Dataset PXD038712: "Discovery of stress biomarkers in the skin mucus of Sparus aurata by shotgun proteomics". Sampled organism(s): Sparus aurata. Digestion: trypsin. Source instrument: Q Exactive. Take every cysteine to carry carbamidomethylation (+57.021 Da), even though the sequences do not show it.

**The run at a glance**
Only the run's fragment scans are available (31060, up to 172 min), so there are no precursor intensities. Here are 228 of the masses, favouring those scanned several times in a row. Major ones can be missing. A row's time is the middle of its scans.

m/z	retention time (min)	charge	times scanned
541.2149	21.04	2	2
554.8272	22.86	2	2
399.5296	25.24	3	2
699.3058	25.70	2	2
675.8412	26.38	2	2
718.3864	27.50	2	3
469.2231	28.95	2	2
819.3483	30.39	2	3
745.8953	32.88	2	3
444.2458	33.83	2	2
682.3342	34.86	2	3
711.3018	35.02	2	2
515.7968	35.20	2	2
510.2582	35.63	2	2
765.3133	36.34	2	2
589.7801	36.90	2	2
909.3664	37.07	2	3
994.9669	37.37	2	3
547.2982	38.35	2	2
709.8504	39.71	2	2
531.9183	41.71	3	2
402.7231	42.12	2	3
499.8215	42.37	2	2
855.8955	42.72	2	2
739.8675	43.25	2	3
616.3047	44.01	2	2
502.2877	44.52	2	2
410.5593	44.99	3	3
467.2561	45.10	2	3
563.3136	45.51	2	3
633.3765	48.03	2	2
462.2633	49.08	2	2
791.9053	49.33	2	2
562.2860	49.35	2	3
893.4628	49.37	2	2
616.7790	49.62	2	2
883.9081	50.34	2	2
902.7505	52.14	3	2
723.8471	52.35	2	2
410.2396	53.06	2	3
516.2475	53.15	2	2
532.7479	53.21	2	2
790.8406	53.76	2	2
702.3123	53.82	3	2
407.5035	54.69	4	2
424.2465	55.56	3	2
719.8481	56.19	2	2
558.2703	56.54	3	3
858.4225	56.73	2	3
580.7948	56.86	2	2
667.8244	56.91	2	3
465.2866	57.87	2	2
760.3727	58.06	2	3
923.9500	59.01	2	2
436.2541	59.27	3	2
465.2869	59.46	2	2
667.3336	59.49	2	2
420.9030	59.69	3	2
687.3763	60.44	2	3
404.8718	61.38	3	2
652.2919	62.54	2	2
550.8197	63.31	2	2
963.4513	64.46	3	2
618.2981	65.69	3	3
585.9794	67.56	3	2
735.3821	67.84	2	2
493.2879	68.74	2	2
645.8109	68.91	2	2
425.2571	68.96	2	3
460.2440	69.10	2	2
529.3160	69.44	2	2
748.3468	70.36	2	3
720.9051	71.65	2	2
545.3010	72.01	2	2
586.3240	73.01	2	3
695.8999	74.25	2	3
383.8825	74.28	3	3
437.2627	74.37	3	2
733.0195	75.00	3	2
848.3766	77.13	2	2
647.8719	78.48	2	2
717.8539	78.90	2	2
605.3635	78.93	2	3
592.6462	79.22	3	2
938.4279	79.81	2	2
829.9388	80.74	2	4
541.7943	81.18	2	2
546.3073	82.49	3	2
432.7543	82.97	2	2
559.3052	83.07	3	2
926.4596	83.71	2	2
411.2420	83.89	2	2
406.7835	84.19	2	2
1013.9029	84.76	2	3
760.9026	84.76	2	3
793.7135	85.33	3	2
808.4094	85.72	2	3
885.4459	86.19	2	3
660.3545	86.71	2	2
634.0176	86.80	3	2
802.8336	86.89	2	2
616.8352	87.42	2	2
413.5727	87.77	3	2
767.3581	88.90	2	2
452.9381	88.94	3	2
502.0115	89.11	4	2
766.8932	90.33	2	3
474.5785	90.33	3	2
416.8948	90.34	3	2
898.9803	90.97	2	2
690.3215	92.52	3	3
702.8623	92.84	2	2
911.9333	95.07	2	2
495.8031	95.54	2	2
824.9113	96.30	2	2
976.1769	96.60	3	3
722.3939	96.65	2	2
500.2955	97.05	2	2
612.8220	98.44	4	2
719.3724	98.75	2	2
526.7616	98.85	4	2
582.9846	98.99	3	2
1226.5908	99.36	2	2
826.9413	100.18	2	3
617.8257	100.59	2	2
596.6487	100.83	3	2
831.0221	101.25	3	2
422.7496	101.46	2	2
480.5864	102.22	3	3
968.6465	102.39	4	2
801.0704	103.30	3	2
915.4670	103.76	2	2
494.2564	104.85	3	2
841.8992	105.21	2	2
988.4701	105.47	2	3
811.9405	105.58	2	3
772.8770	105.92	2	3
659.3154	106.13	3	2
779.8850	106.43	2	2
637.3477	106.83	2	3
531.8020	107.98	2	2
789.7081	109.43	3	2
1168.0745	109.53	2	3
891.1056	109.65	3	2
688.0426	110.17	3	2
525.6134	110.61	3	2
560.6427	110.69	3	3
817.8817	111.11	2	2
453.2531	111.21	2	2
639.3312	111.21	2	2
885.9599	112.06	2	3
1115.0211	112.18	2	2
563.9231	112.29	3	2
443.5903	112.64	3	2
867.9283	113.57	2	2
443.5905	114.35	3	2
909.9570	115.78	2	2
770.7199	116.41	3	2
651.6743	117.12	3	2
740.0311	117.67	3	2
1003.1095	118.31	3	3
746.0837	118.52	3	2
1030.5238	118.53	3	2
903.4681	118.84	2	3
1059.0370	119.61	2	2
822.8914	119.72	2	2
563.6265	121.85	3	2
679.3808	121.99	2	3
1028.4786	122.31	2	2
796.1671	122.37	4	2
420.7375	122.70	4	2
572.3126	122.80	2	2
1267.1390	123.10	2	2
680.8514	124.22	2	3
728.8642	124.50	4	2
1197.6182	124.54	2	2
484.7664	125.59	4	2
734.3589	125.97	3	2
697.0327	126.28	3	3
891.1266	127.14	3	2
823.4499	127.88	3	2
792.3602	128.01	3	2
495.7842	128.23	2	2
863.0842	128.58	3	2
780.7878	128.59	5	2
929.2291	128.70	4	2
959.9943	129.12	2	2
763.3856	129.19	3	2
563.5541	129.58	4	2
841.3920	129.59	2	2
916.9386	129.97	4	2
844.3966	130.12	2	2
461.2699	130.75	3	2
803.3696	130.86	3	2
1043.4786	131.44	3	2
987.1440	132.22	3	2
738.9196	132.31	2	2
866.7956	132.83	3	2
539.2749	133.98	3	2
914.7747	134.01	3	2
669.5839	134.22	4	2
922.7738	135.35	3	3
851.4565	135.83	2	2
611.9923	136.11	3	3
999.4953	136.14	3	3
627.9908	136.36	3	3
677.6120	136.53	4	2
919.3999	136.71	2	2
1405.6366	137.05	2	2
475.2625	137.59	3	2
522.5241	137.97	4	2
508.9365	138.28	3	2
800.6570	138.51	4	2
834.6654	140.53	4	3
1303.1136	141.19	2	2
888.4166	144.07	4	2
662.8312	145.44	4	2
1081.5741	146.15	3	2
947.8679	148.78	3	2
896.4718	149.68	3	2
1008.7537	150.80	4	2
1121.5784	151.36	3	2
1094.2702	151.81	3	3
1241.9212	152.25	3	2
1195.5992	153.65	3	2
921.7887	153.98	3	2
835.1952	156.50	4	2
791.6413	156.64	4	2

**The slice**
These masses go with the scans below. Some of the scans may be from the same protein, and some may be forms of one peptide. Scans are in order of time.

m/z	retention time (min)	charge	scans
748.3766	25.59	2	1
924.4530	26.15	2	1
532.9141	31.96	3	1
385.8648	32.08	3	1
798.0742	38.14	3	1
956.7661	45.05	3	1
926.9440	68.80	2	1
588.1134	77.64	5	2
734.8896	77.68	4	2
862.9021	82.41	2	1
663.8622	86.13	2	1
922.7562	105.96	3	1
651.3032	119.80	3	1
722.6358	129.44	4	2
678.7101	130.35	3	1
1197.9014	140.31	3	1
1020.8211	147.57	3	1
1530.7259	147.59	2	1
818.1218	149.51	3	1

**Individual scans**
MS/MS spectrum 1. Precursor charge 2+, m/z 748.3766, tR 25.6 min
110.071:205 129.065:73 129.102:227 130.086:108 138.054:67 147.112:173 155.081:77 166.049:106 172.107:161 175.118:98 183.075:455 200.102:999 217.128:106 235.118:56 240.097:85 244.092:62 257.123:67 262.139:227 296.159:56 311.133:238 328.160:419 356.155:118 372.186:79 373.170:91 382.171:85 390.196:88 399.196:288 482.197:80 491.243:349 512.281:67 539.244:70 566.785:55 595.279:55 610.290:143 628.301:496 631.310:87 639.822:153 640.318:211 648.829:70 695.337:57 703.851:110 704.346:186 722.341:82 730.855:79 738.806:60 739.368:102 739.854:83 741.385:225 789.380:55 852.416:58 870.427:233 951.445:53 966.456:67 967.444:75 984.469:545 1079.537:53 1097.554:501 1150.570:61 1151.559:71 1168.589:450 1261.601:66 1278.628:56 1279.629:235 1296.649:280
Ranking:
1. AQQALNELHTQDK (0.99)
Protein: Ubiquitin protein ligase E3 component n-recognin 4 (UBR4, A0A671TLH6)
Peak identities:
147.112  y1
262.139  y2
390.196  y3
491.243  y4
628.301  y5
741.385  y6
870.427  y7
984.469  y8
1097.554  y9
1168.589  y10
1296.649  y11
648.829  y11(2+)
200.102  b2
328.160  b3
399.196  b4
512.281  b5
129.102  y1-18
130.086  y1-17
372.186  y3-18
373.170  y3-17
610.290  y5-18
852.416  y7-18
966.456  y8-18
967.444  y8-17
1079.537  y9-18
1150.570  y10-18
1151.559  y10-17
1278.628  y11-18
1279.629  y11-17
639.822  y11-18(2+)
640.318  y11-17(2+)
703.851  y12-18(2+)
704.346  y12-17(2+)
183.075  b2-17
311.133  b3-17
382.171  b4-17
172.107  a2
739.368  precursor-18(2+)
739.854  precursor-17(2+)
244.092  internal NE
257.123  internal QQ
482.197  internal HTQD
110.071  Imm-H

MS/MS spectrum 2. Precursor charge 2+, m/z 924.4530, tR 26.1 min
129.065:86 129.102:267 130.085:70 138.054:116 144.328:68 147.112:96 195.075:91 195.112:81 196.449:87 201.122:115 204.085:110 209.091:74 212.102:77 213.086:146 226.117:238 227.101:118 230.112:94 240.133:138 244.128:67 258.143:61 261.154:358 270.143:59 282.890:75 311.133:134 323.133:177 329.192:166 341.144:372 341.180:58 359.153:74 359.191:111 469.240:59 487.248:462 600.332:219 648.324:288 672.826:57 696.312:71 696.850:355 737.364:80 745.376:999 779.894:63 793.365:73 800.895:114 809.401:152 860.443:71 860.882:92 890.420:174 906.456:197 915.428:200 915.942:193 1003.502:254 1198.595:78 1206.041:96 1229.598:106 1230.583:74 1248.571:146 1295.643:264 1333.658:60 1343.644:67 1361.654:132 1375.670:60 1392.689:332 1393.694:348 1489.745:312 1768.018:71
Ranking:
1. ETQPPPPKEEDLPENK (0.99)
Protein: Stress-induced-phosphoprotein 1 (STIP1, A0A671U2K8)
Peak identities:
147.112  y1
261.154  y2
487.248  y4
600.332  y5
1198.595  y10
1295.643  y11
648.324  y11(2+)
1392.689  y12
696.850  y12(2+)
1489.745  y13
745.376  y13(2+)
809.401  y14(2+)
359.153  b3
1248.571  b11
1361.654  b12
129.102  y1-18
130.085  y1-17
244.128  y2-17
469.240  y4-18
1375.670  y12-17
800.895  y14-17(2+)
213.086  b2-18
341.144  b3-18
1343.644  b12-18
1333.658  a12
915.942  precursor-17(2+)
195.112  internal PP
209.091  internal PE-18
212.102  internal TQ-18
226.117  internal QP
227.101  internal PE
230.112  internal TQ
240.133  internal KE-18
258.143  internal KE
696.312  internal PPKEED
1393.694  y12 iso1

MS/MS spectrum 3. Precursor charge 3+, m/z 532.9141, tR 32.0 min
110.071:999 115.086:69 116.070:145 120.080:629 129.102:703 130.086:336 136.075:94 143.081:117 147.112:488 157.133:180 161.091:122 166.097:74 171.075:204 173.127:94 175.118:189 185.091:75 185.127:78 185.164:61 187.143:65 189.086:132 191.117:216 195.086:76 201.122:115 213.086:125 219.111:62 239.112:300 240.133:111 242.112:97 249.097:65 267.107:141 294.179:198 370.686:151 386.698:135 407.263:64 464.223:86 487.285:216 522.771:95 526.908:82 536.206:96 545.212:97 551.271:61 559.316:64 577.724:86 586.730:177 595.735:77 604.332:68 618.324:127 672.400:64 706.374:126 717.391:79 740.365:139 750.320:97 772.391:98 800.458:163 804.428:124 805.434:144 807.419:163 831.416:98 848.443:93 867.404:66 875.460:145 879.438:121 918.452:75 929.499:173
Ranking:
1. HTPQHEDEDTIFK (0.99)
Protein: Interferon regulatory factor 6 (IRF6, A0A671TSN8)
Peak identities:
147.112  y1
294.179  y2
407.263  y3
867.404  y7
239.112  b2
464.223  b4
545.212  b9(2+)
595.735  b10(2+)
129.102  y1-18
130.086  y1-17
536.206  b9-18(2+)
586.730  b10-18(2+)
526.908  precursor-18(3+)
110.071  Imm-H
120.080  Imm-F

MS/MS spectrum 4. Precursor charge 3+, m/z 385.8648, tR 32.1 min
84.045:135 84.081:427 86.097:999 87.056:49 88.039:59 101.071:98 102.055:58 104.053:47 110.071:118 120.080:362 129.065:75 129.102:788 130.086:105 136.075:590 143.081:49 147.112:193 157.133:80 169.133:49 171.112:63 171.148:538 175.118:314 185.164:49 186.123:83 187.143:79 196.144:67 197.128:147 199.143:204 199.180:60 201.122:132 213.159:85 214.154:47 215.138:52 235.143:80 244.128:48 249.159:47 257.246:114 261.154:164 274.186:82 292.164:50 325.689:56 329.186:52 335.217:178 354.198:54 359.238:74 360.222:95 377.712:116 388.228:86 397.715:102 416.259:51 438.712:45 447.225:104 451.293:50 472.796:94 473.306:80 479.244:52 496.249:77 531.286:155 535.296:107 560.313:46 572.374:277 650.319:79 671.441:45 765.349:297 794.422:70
Ranking:
1. VYKDDFNVR (0.99)
Protein: Galactocerebrosidase (GALC, A0A671XEL4)
Peak identities:
175.118  y1
274.186  y2
388.228  y3
535.296  y4
650.319  y5
765.349  y6
447.225  y7(2+)
438.712  y7-17(2+)
235.143  a2
84.081  Imm-K-17
87.056  Imm-N
88.039  Imm-D
120.080  Imm-F
136.075  Imm-Y

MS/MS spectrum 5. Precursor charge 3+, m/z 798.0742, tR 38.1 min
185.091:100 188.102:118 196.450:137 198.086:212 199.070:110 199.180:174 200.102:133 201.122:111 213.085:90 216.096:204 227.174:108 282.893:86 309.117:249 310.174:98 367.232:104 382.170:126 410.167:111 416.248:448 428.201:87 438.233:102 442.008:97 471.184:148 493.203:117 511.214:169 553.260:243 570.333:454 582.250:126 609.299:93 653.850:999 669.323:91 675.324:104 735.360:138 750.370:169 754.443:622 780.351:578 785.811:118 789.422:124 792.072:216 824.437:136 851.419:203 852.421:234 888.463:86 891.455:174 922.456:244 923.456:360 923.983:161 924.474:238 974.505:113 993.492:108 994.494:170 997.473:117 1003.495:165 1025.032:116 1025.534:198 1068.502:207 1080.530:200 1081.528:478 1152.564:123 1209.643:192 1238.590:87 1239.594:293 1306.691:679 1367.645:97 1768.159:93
Ranking:
1. SQTTQAQAGAAAPPDKDPQLPTAK (0.90)
Protein: Si:dkey-12j5.1 (si:dkey-12j5.1, A0A671TP69)
Peak identities:
416.248  y4
754.443  y7
1209.643  y11
1306.691  y12
653.850  y12(2+)
824.437  y17(2+)
888.463  y18(2+)
923.983  y19(2+)
216.096  b2
201.122  y2-17
198.086  b2-18
199.070  b2-17
997.473  b11-18
1068.502  b12-18
188.102  a2
792.072  precursor-18(3+)
185.091  internal PD-28
200.102  internal QA
213.085  internal PD
438.233  internal PPDK
553.260  internal PPDKD

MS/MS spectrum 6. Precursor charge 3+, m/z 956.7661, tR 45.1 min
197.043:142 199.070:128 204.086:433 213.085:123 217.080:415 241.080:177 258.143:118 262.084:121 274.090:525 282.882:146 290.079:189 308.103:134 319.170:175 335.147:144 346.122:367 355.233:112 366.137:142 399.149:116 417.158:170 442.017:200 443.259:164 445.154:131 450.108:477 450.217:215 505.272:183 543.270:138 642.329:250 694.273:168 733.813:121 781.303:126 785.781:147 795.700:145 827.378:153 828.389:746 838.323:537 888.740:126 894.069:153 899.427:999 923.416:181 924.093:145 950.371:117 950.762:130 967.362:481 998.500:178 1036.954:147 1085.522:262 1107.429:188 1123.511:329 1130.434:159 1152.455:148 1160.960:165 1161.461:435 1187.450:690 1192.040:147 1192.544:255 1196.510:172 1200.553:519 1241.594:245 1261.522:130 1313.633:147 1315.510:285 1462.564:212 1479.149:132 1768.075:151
Ranking:
1. TSPAEHGGSVGSESGGSAIDSVAGEHSVSGR (0.90)
Protein: Ubiquitin protein ligase E3 component n-recognin 4 (UBR4, A0A671TLH6)
Peak identities:
319.170  y3
505.272  y5
642.329  y6
828.389  y8
899.427  y9
450.217  y9(2+)
998.500  y10
1085.522  y11
543.270  y11(2+)
1200.553  y12
1313.633  y13
1123.511  y25(2+)
1192.040  y26(2+)
894.069  y29(3+)
923.416  b10
1196.510  b13
733.813  b17-18(2+)
258.143  a3
950.762  precursor-18(3+)
1192.544  y26(2+) iso1

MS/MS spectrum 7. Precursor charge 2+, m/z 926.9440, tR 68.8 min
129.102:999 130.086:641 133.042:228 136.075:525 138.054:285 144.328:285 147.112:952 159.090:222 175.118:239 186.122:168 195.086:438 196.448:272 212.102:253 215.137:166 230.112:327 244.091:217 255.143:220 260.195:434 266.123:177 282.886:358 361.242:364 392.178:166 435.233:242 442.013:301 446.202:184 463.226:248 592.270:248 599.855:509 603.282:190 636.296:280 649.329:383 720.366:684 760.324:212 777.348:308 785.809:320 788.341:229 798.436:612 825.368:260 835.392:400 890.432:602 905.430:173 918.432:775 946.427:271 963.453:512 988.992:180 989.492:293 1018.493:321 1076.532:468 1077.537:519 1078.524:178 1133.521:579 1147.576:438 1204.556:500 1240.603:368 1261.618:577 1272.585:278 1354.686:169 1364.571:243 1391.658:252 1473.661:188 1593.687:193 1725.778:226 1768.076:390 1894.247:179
Ranking:
1. KGNYENALQDACQTIK (0.99)
Protein: Stress-induced-phosphoprotein 1 (STIP1, A0A671U2K8)
Peak identities:
147.112  y1
260.195  y2
361.242  y3
649.329  y5
720.366  y6
835.392  y7
963.453  y8
1076.532  y9
1147.576  y10
1261.618  y11
186.122  b2
463.226  b4
592.270  b5
777.348  b7
890.432  b8
1018.493  b9
1133.521  b10
1204.556  b11
1364.571  b12
1593.687  b14
129.102  y1-18
130.086  y1-17
946.427  y8-17
446.202  b4-17
760.324  b7-17
788.341  b14-18(2+)
435.233  a4
918.432  precursor-17(2+)
212.102  internal QT-18
215.137  internal TI
230.112  internal QT
244.091  internal EN
133.042  Imm-C(cam)
136.075  Imm-Y
1077.537  y9 iso1

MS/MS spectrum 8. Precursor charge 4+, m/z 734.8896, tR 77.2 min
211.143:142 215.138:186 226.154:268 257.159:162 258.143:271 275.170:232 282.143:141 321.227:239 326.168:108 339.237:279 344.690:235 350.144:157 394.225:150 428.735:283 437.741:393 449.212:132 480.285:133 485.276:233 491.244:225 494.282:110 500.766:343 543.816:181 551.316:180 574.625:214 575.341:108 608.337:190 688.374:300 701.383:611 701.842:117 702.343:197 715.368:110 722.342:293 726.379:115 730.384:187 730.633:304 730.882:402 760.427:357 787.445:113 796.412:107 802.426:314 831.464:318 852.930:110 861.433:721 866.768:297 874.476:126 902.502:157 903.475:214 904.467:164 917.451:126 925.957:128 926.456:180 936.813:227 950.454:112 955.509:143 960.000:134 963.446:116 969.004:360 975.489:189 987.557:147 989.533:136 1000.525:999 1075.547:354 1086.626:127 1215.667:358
Ranking:
1. KPLPDHVSIVEPKEETHPTTPISEQK (0.99)
Protein: DNA-(apurinic or apyrimidinic site) lyase (rps3, A0A671UC86)
Peak identities:
275.170  y2
491.244  y4
701.383  y6
802.426  y7
903.475  y8
1000.525  y9
500.766  y9(2+)
861.433  y15(2+)
574.625  y15(3+)
925.957  y16(2+)
975.489  y17(2+)
1075.547  y19(2+)
866.768  y23(3+)
904.467  y24(3+)
936.813  y25(3+)
226.154  b2
339.237  b3
551.316  b5
688.374  b6
344.690  b6(2+)
787.445  b7
394.225  b7(2+)
874.476  b8
437.741  b8(2+)
987.557  b9
494.282  b9(2+)
1086.626  b10
543.816  b10(2+)
1215.667  b11
608.337  b11(2+)
969.004  b17(2+)
257.159  y2-18
258.143  y2-17
917.451  y16-17(2+)
321.227  b3-18
428.735  b8-18(2+)
485.276  b9-18(2+)
960.000  b17-18(2+)
730.384  precursor-18(4+)
730.633  precursor-17(4+)
211.143  internal PL
326.168  internal LPD
350.144  internal PDH
449.212  internal PDHV
722.342  internal PKEETH
730.882  precursor-17(4+) iso1
926.456  y16(2+) iso1

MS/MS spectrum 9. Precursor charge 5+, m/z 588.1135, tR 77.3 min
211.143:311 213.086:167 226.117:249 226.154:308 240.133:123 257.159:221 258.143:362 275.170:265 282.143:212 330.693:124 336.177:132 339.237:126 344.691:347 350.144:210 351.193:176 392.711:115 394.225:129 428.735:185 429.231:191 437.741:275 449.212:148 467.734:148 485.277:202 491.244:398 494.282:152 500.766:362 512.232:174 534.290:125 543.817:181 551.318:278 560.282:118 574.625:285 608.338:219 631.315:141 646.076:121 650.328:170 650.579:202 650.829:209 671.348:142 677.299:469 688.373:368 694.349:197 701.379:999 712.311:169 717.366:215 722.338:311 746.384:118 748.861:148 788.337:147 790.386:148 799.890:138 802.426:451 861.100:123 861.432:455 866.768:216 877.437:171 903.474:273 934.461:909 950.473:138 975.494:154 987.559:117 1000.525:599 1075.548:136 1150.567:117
Same neutral mass as scan 8, in a different charge state and at about the same time. The peaks in common include that scan's y8, y9, y9(2+), y15(2+), y15(3+), y17(2+), y19(2+) and y23(3+).
Ranking:
1. KPLPDHVSIVEPKEETHPTTPISEQK (0.99)
Protein: DNA-(apurinic or apyrimidinic site) lyase (rps3, A0A671UC86)
Peak identities:
275.170  y2
491.244  y4
701.379  y6
351.193  y6(2+)
802.426  y7
903.474  y8
1000.525  y9
500.766  y9(2+)
748.861  y13(2+)
861.432  y15(2+)
574.625  y15(3+)
975.494  y17(2+)
1075.548  y19(2+)
717.366  y19(3+)
866.768  y23(3+)
226.154  b2
339.237  b3
551.318  b5
688.373  b6
344.691  b6(2+)
394.225  b7(2+)
437.741  b8(2+)
987.559  b9
494.282  b9(2+)
543.817  b10(2+)
608.338  b11(2+)
257.159  y2-18
258.143  y2-17
392.711  y7-18(2+)
534.290  b5-17
671.348  b6-17
336.177  b6-17(2+)
428.735  b8-18(2+)
429.231  b8-17(2+)
485.277  b9-18(2+)
211.143  internal PL
213.086  internal PD
350.144  internal PDH
449.212  internal PDHV
560.282  internal PLPDH
722.338  internal PKEETH

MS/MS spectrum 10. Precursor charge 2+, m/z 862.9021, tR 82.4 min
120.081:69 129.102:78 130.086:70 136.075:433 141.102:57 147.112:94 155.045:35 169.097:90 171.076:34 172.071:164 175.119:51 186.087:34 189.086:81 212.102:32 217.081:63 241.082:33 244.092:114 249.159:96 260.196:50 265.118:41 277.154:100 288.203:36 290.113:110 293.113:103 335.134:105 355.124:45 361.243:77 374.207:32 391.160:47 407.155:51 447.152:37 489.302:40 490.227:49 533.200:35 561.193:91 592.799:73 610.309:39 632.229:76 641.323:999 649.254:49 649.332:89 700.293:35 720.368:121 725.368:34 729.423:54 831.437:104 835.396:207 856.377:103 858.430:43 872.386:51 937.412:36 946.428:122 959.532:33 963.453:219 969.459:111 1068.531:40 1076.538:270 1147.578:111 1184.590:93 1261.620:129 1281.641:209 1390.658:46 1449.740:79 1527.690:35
Against scan 7, the neutral mass is about 128.08 Da lighter. Recurring here: that scan's y3, y5, y6, y7, y8, y9, y10 and y11. Moved by the same mass: that scan's b4 to 335.134 (b3 here), b7 to 649.254 (b6 here).
Ranking:
1. GNYENALQDACQTIK (0.99)
Protein: Stress-induced-phosphoprotein 1 (STIP1, A0A671U2K8)
Peak identities:
147.112  y1
260.196  y2
361.243  y3
489.302  y4
649.332  y5
720.368  y6
835.396  y7
963.453  y8
1076.538  y9
1147.578  y10
1261.620  y11
1390.658  y12
172.071  b2
335.134  b3
649.254  b6
129.102  y1-18
130.086  y1-17
946.428  y8-17
155.045  b2-17
447.152  b4-17
561.193  b5-17
632.229  b6-17
872.386  b8-18
186.087  internal NA
244.092  internal EN
265.118  internal YE-28
293.113  internal YE
407.155  internal NYE
136.075  Imm-Y
Further peaks fit a co-eluting peptide: IYPAPPNEDASPVSLR, charge 2, m/z 863.44; its peaks: y1 175.119, b2 277.154, y2 288.203, b3 374.207, y7 729.423, y11 1184.590, y12 1281.641

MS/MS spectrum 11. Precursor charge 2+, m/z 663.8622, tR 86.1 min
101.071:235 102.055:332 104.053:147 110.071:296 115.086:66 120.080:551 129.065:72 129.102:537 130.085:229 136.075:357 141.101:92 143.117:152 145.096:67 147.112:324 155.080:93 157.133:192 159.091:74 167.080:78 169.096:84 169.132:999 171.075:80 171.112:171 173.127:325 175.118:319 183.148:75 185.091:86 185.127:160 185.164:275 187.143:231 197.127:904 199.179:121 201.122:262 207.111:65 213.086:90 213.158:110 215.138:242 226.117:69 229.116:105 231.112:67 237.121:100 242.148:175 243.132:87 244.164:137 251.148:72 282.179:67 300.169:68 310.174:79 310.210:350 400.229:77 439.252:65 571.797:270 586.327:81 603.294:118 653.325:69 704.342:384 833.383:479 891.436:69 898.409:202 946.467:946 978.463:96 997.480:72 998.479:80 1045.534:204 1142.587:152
Ranking:
1. LAPVLETQNWR (0.99)
Protein: Nuclear factor of kappa light polypeptide gene enhancer in B-cells inhibitor, epsilon (NFKBIE, A0A671UGJ8)
Peak identities:
175.118  y1
603.294  y4
704.342  y5
833.383  y6
946.467  y7
1045.534  y8
1142.587  y9
571.797  y9(2+)
185.127  b2
282.179  b3
157.133  a2
310.210  internal PVL
439.252  internal PVLE
101.071  Imm-Q
102.055  Imm-E
159.091  Imm-W

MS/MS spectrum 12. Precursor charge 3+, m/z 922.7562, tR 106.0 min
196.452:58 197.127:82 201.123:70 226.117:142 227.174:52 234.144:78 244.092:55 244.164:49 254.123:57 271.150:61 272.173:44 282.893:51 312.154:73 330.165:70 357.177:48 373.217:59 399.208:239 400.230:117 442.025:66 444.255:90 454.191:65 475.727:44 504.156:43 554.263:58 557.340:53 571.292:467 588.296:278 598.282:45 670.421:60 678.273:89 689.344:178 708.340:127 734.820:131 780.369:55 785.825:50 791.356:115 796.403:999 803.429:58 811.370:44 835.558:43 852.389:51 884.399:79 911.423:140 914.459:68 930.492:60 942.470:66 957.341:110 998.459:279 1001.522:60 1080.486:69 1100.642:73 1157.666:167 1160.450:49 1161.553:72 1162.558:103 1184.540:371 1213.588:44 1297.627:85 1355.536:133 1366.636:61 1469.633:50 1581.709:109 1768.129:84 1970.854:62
Ranking: no confident match
Seems to contain ions of: LTDFGFCAQITPEQSK, charge 2, m/z 921.45; its peaks: y2 234.144, b3 330.165, y5 588.296, y6 689.344, y8 930.492, y9 1001.522, y10 1161.553

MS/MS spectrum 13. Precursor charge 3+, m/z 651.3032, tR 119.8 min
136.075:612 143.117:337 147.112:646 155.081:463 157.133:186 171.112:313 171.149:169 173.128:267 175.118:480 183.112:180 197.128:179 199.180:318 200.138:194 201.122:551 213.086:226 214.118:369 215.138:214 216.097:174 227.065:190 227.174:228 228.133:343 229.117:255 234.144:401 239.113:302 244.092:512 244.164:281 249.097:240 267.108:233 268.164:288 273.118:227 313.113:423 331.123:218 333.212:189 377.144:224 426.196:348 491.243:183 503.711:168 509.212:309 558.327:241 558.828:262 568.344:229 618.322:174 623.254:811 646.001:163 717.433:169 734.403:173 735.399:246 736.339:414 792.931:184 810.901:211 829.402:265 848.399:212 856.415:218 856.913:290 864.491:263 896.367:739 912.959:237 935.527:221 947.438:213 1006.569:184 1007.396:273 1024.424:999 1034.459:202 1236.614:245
Ranking:
1. DQSLLSNAVQCLNSCSR (0.99)
Protein: Ubiquitin protein ligase E3 component n-recognin 4 (UBR4, A0A671TLH6)
Peak identities:
175.118  y1
509.212  y4
623.254  y5
736.339  y6
896.367  y7
1024.424  y8
244.092  b2
331.123  b3
829.402  b8
1007.396  y8-17
503.711  y8-18(2+)
227.065  b2-17
313.113  b3-18
426.196  b4-18
216.097  a2
273.118  internal SNA

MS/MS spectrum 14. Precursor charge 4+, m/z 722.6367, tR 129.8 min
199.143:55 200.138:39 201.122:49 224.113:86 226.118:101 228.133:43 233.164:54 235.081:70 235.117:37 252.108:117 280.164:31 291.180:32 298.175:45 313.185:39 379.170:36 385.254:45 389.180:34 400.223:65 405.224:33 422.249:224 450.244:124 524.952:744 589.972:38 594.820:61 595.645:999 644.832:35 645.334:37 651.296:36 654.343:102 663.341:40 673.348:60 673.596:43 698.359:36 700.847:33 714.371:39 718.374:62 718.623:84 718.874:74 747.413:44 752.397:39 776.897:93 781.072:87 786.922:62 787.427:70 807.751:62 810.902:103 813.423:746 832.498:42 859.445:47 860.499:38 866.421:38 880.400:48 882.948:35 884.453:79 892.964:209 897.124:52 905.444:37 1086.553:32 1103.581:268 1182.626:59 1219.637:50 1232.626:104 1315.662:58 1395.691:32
Ranking:
1. VVNHPSLIQDPDVREFLEREELPR (0.90)
Protein: Sorting nexin-1 (SNX1, A0A671VPE9)
Peak identities:
385.254  y3
400.223  y6(2+)
594.820  y9(2+)
786.922  y12(2+)
524.952  y12(3+)
892.964  y14(2+)
595.645  y14(3+)
714.371  y17(3+)
781.072  y19(3+)
1219.637  y20(2+)
813.423  y20(3+)
897.124  y22(3+)
199.143  b2
313.185  b3
450.244  b4
747.413  b7
860.499  b8
1103.581  b10
1315.662  b12
884.453  y14-17(2+)
1086.553  b10-17
1182.626  b11-18
422.249  a4
832.498  a8
718.374  precursor-17(4+)
201.122  internal SL
224.113  internal NH-28
235.117  internal HP
252.108  internal NH
280.164  internal PSL-18
298.175  internal PSL
654.343  internal PSLIQD
718.623  precursor-17(4+) iso1
718.874  precursor-17(4+) iso2
787.427  y12(2+) iso1

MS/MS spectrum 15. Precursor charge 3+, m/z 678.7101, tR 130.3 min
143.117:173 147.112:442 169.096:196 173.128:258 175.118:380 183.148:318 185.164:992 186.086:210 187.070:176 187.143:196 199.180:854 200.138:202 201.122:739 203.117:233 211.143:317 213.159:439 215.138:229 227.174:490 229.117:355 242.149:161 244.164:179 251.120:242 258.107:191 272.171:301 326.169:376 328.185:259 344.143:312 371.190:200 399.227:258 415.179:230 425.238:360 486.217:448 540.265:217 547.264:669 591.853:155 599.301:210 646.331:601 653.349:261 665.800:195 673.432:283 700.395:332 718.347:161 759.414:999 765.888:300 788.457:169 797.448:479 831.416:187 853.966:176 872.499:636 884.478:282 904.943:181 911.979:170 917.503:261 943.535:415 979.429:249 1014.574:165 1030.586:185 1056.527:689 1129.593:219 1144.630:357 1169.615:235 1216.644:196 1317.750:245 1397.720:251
Ranking:
1. IVDPLVDLLGDSPPAADAKK (0.99)
Protein: Sorting nexin-1 (SNX1, A0A671VPE9)
Peak identities:
147.112  y1
700.395  y7
797.448  y8
399.227  y8(2+)
884.478  y9
1056.527  y11
1169.615  y12
1397.720  y14
853.966  y17(2+)
213.159  b2
328.185  b3
425.238  b4
185.164  a2
258.107  internal AAD
326.169  internal DPL
Further peaks fit a co-eluting peptide: DIDAAILVGSMPR, charge 2, m/z 679.36; its peaks: y1 175.118, b2 229.117, y2 272.171, b3 344.143, b4 415.179, b5 486.217, y5 547.264, b6 599.301, y6 646.331, y7 759.414, y8 872.499, y9 943.535, y10 1014.574, y11 1129.593

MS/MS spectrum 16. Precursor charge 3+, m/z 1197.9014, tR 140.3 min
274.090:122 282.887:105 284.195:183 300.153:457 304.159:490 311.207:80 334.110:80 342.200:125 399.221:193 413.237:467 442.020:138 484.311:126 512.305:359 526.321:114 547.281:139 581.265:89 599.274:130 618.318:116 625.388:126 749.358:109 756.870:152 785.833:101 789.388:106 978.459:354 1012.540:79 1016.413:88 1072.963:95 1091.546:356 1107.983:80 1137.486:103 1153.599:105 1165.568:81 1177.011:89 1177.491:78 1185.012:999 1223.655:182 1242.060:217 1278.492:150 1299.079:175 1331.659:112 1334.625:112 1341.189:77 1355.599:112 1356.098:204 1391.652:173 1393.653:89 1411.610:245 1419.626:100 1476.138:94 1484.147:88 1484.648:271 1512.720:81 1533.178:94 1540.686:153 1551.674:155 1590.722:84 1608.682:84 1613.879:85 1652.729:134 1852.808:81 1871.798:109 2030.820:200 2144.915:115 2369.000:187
Ranking:
1. IVAEVLEQNNLPGAICSMTCGGADIGTAMAKDER (0.99)
Protein: aldehyde dehydrogenase (NAD(+)) (ALDH7A1, A0A671URL5)
Peak identities:
304.159  y2
547.281  y4
618.318  y5
749.358  y6
978.459  y9
1091.546  y10
1334.625  y13
1391.652  y14
1551.674  y15
1652.729  y16
2030.820  y19
1107.983  y21(2+)
2369.000  y23
1185.012  y23(2+)
1355.599  y26(2+)
1419.626  y27(2+)
1484.147  y28(2+)
1540.686  y29(2+)
284.195  b3
413.237  b4
512.305  b5
625.388  b6
1223.655  b11
484.311  a5
300.153  internal VAE
342.200  internal EVL
399.221  internal VAEV
1356.098  y26(2+) iso1
1484.648  y28(2+) iso1

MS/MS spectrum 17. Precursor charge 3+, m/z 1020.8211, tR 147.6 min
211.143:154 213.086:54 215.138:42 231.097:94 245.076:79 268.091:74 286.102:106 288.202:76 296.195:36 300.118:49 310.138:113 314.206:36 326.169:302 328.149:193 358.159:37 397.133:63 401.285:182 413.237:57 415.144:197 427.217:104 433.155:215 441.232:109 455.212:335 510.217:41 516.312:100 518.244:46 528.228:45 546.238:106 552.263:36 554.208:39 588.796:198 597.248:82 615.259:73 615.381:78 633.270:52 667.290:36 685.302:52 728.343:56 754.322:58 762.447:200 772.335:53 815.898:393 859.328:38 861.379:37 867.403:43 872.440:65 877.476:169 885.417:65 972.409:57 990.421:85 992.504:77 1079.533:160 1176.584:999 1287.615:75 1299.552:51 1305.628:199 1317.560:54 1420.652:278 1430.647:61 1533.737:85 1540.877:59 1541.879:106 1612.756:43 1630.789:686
Ranking:
1. DSTEISLDEPTEIPLDEPSDDFVDIIR (0.99)
Protein: Sorting nexin-1 (SNX1, A0A671VPE9)
Peak identities:
288.202  y2
401.285  y3
516.312  y4
615.381  y5
762.447  y6
877.476  y7
992.504  y8
1079.533  y9
1176.584  y10
588.796  y10(2+)
1305.628  y11
1420.652  y12
1533.737  y13
1630.789  y14
815.898  y14(2+)
872.440  y15(2+)
433.155  b4
546.238  b5
633.270  b6
861.379  b8
990.421  b9
1317.560  b12
1430.647  b13
1287.615  y11-18
286.102  b3-18
415.144  b4-18
528.228  b5-18
615.259  b6-18
728.343  b7-18
972.409  b9-18
1299.552  b12-18
518.244  a5
211.143  internal IP
213.086  internal TE-18
231.097  internal TE
245.076  internal DE
296.195  internal ISL-18
300.118  internal PSD
310.138  internal EPT-18
314.206  internal ISL
326.169  internal PLD
328.149  internal EPT
358.159  internal LDE
441.232  internal PTEI
455.212  internal LDEP
552.263  internal PLDEP

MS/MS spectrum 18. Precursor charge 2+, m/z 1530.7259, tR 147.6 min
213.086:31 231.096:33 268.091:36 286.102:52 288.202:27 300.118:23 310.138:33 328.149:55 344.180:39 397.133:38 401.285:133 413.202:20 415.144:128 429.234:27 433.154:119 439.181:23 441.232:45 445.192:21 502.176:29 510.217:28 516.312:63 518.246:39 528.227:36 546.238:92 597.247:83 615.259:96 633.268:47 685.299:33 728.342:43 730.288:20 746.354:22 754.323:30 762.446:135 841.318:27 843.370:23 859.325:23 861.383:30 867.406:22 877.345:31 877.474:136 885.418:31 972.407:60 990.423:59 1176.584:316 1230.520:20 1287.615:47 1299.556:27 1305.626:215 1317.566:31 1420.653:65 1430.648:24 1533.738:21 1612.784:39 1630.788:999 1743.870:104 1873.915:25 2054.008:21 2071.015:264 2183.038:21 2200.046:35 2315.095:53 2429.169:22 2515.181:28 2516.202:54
The same neutral mass as scan 17, in a different charge state and at about the same time. Shared peaks include that scan's y4, y6, y7, y10, y11, y12, y13 and y14.
Ranking:
1. DSTEISLDEPTEIPLDEPSDDFVDIIR (0.99)
Protein: Sorting nexin-1 (SNX1, A0A671VPE9)
Peak identities:
288.202  y2
401.285  y3
516.312  y4
762.446  y6
877.474  y7
1176.584  y10
1305.626  y11
1420.653  y12
1533.738  y13
1630.788  y14
1743.870  y15
2071.015  y18
2200.046  y19
2315.095  y20
2515.181  y22
433.154  b4
546.238  b5
633.268  b6
746.354  b7
861.383  b8
990.423  b9
1317.566  b12
1430.648  b13
1287.615  y11-18
1612.784  y14-18
2183.038  y19-17
286.102  b3-18
415.144  b4-18
528.227  b5-18
615.259  b6-18
728.342  b7-18
843.370  b8-18
972.407  b9-18
1299.556  b12-18
518.246  a5
213.086  internal TE-18
231.096  internal TE
300.118  internal PSD
310.138  internal EPT-18
328.149  internal EPT
344.180  internal TEI
429.234  internal ISLD
441.232  internal PTEI
445.192  internal SLDE
2516.202  y22 iso1

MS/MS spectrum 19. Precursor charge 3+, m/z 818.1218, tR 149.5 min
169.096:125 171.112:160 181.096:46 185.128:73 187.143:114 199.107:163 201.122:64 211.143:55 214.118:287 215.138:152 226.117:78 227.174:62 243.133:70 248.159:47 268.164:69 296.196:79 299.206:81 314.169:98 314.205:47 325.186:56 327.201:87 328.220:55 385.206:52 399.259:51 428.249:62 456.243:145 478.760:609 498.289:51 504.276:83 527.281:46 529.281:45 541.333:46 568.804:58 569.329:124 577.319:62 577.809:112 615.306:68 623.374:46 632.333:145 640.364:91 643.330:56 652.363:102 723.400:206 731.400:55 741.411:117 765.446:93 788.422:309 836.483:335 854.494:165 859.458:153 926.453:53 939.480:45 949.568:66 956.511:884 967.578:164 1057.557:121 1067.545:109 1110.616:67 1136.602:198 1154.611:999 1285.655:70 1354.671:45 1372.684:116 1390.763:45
Ranking:
1. AAALELATLLLSMPTPAGVQQQTK (0.99)
Protein: Ubiquitin protein ligase E3 component n-recognin 4 (UBR4, A0A671TLH6)
Peak identities:
248.159  y2
504.276  y4
632.333  y5
731.400  y6
788.422  y7
859.458  y8
956.511  y9
478.760  y9(2+)
1057.557  y10
529.281  y10(2+)
1154.611  y11
577.809  y11(2+)
1285.655  y12
643.330  y12(2+)
1372.684  y13
214.118  b3
327.201  b4
456.243  b5
569.329  b6
640.364  b7
741.411  b8
854.494  b9
967.578  b10
615.306  y5-17
939.480  y9-17
1136.602  y11-18
568.804  y11-18(2+)
1354.671  y13-18
723.400  b8-18
836.483  b9-18
949.568  b10-18
299.206  a4
428.249  a5
541.333  a6
169.096  internal PA
171.112  internal PT-28
181.096  internal PT-18
185.128  internal AL
187.143  internal TL-28
199.107  internal PT
201.122  internal LS
215.138  internal TL
226.117  internal PAG
227.174  internal LL
243.133  internal LE
296.196  internal LLS-18
314.169  internal ALE
314.205  internal LLS
325.186  internal PAGV
328.220  internal TLL
385.206  internal AALE
399.259  internal LATL

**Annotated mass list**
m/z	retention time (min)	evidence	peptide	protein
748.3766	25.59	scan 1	AQQALNELHTQDK	UBR4
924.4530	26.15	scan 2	ETQPPPPKEEDLPENK	STIP1
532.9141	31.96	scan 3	HTPQHEDEDTIFK	IRF6
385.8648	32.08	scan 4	VYKDDFNVR	GALC
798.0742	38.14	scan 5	SQTTQAQAGAAAPPDKDPQLPTAK	si:dkey-12j5.1
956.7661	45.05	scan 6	TSPAEHGGSVGSESGGSAIDSVAGEHSVSGR	UBR4
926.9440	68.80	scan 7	KGNYENALQDACQTIK	STIP1
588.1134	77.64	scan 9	KPLPDHVSIVEPKEETHPTTPISEQK	rps3
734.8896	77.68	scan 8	KPLPDHVSIVEPKEETHPTTPISEQK	rps3
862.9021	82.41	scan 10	GNYENALQDACQTIK	STIP1
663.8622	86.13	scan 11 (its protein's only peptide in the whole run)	LAPVLETQNWR	NFKBIE (rests on one peptide)
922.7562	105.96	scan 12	not assigned	-
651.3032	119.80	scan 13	DQSLLSNAVQCLNSCSR	UBR4
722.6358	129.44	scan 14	VVNHPSLIQDPDVREFLEREELPR	SNX1
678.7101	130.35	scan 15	IVDPLVDLLGDSPPAADAKK	SNX1
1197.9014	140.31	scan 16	IVAEVLEQNNLPGAICSMTCGGADIGTAMAKDER	ALDH7A1
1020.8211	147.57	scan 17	DSTEISLDEPTEIPLDEPSDDFVDIIR	SNX1
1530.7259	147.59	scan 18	DSTEISLDEPTEIPLDEPSDDFVDIIR	SNX1
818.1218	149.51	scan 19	AAALELATLLLSMPTPAGVQQQTK	UBR4

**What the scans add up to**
- Scans 1, 6, 13 and 19: 4 peptides of Ubiquitin protein ligase E3 component n-recognin 4 (UBR4, A0A671TLH6). These scans cover residues 1804-1816, 2473-2496, 2514-2530 and 2848-2878 of its 5093 residues.
- Scans 2, 7 and 10: 3 peptides of Stress-induced-phosphoprotein 1 (STIP1, A0A671U2K8). These scans cover residues 79-94 and 234-249 of its 570 residues.
- Scans 14, 15, 17 and 18: 3 peptides of Sorting nexin-1 (SNX1, A0A671VPE9). These scans cover residues 128-154, 230-249 and 538-561 of its 811 residues.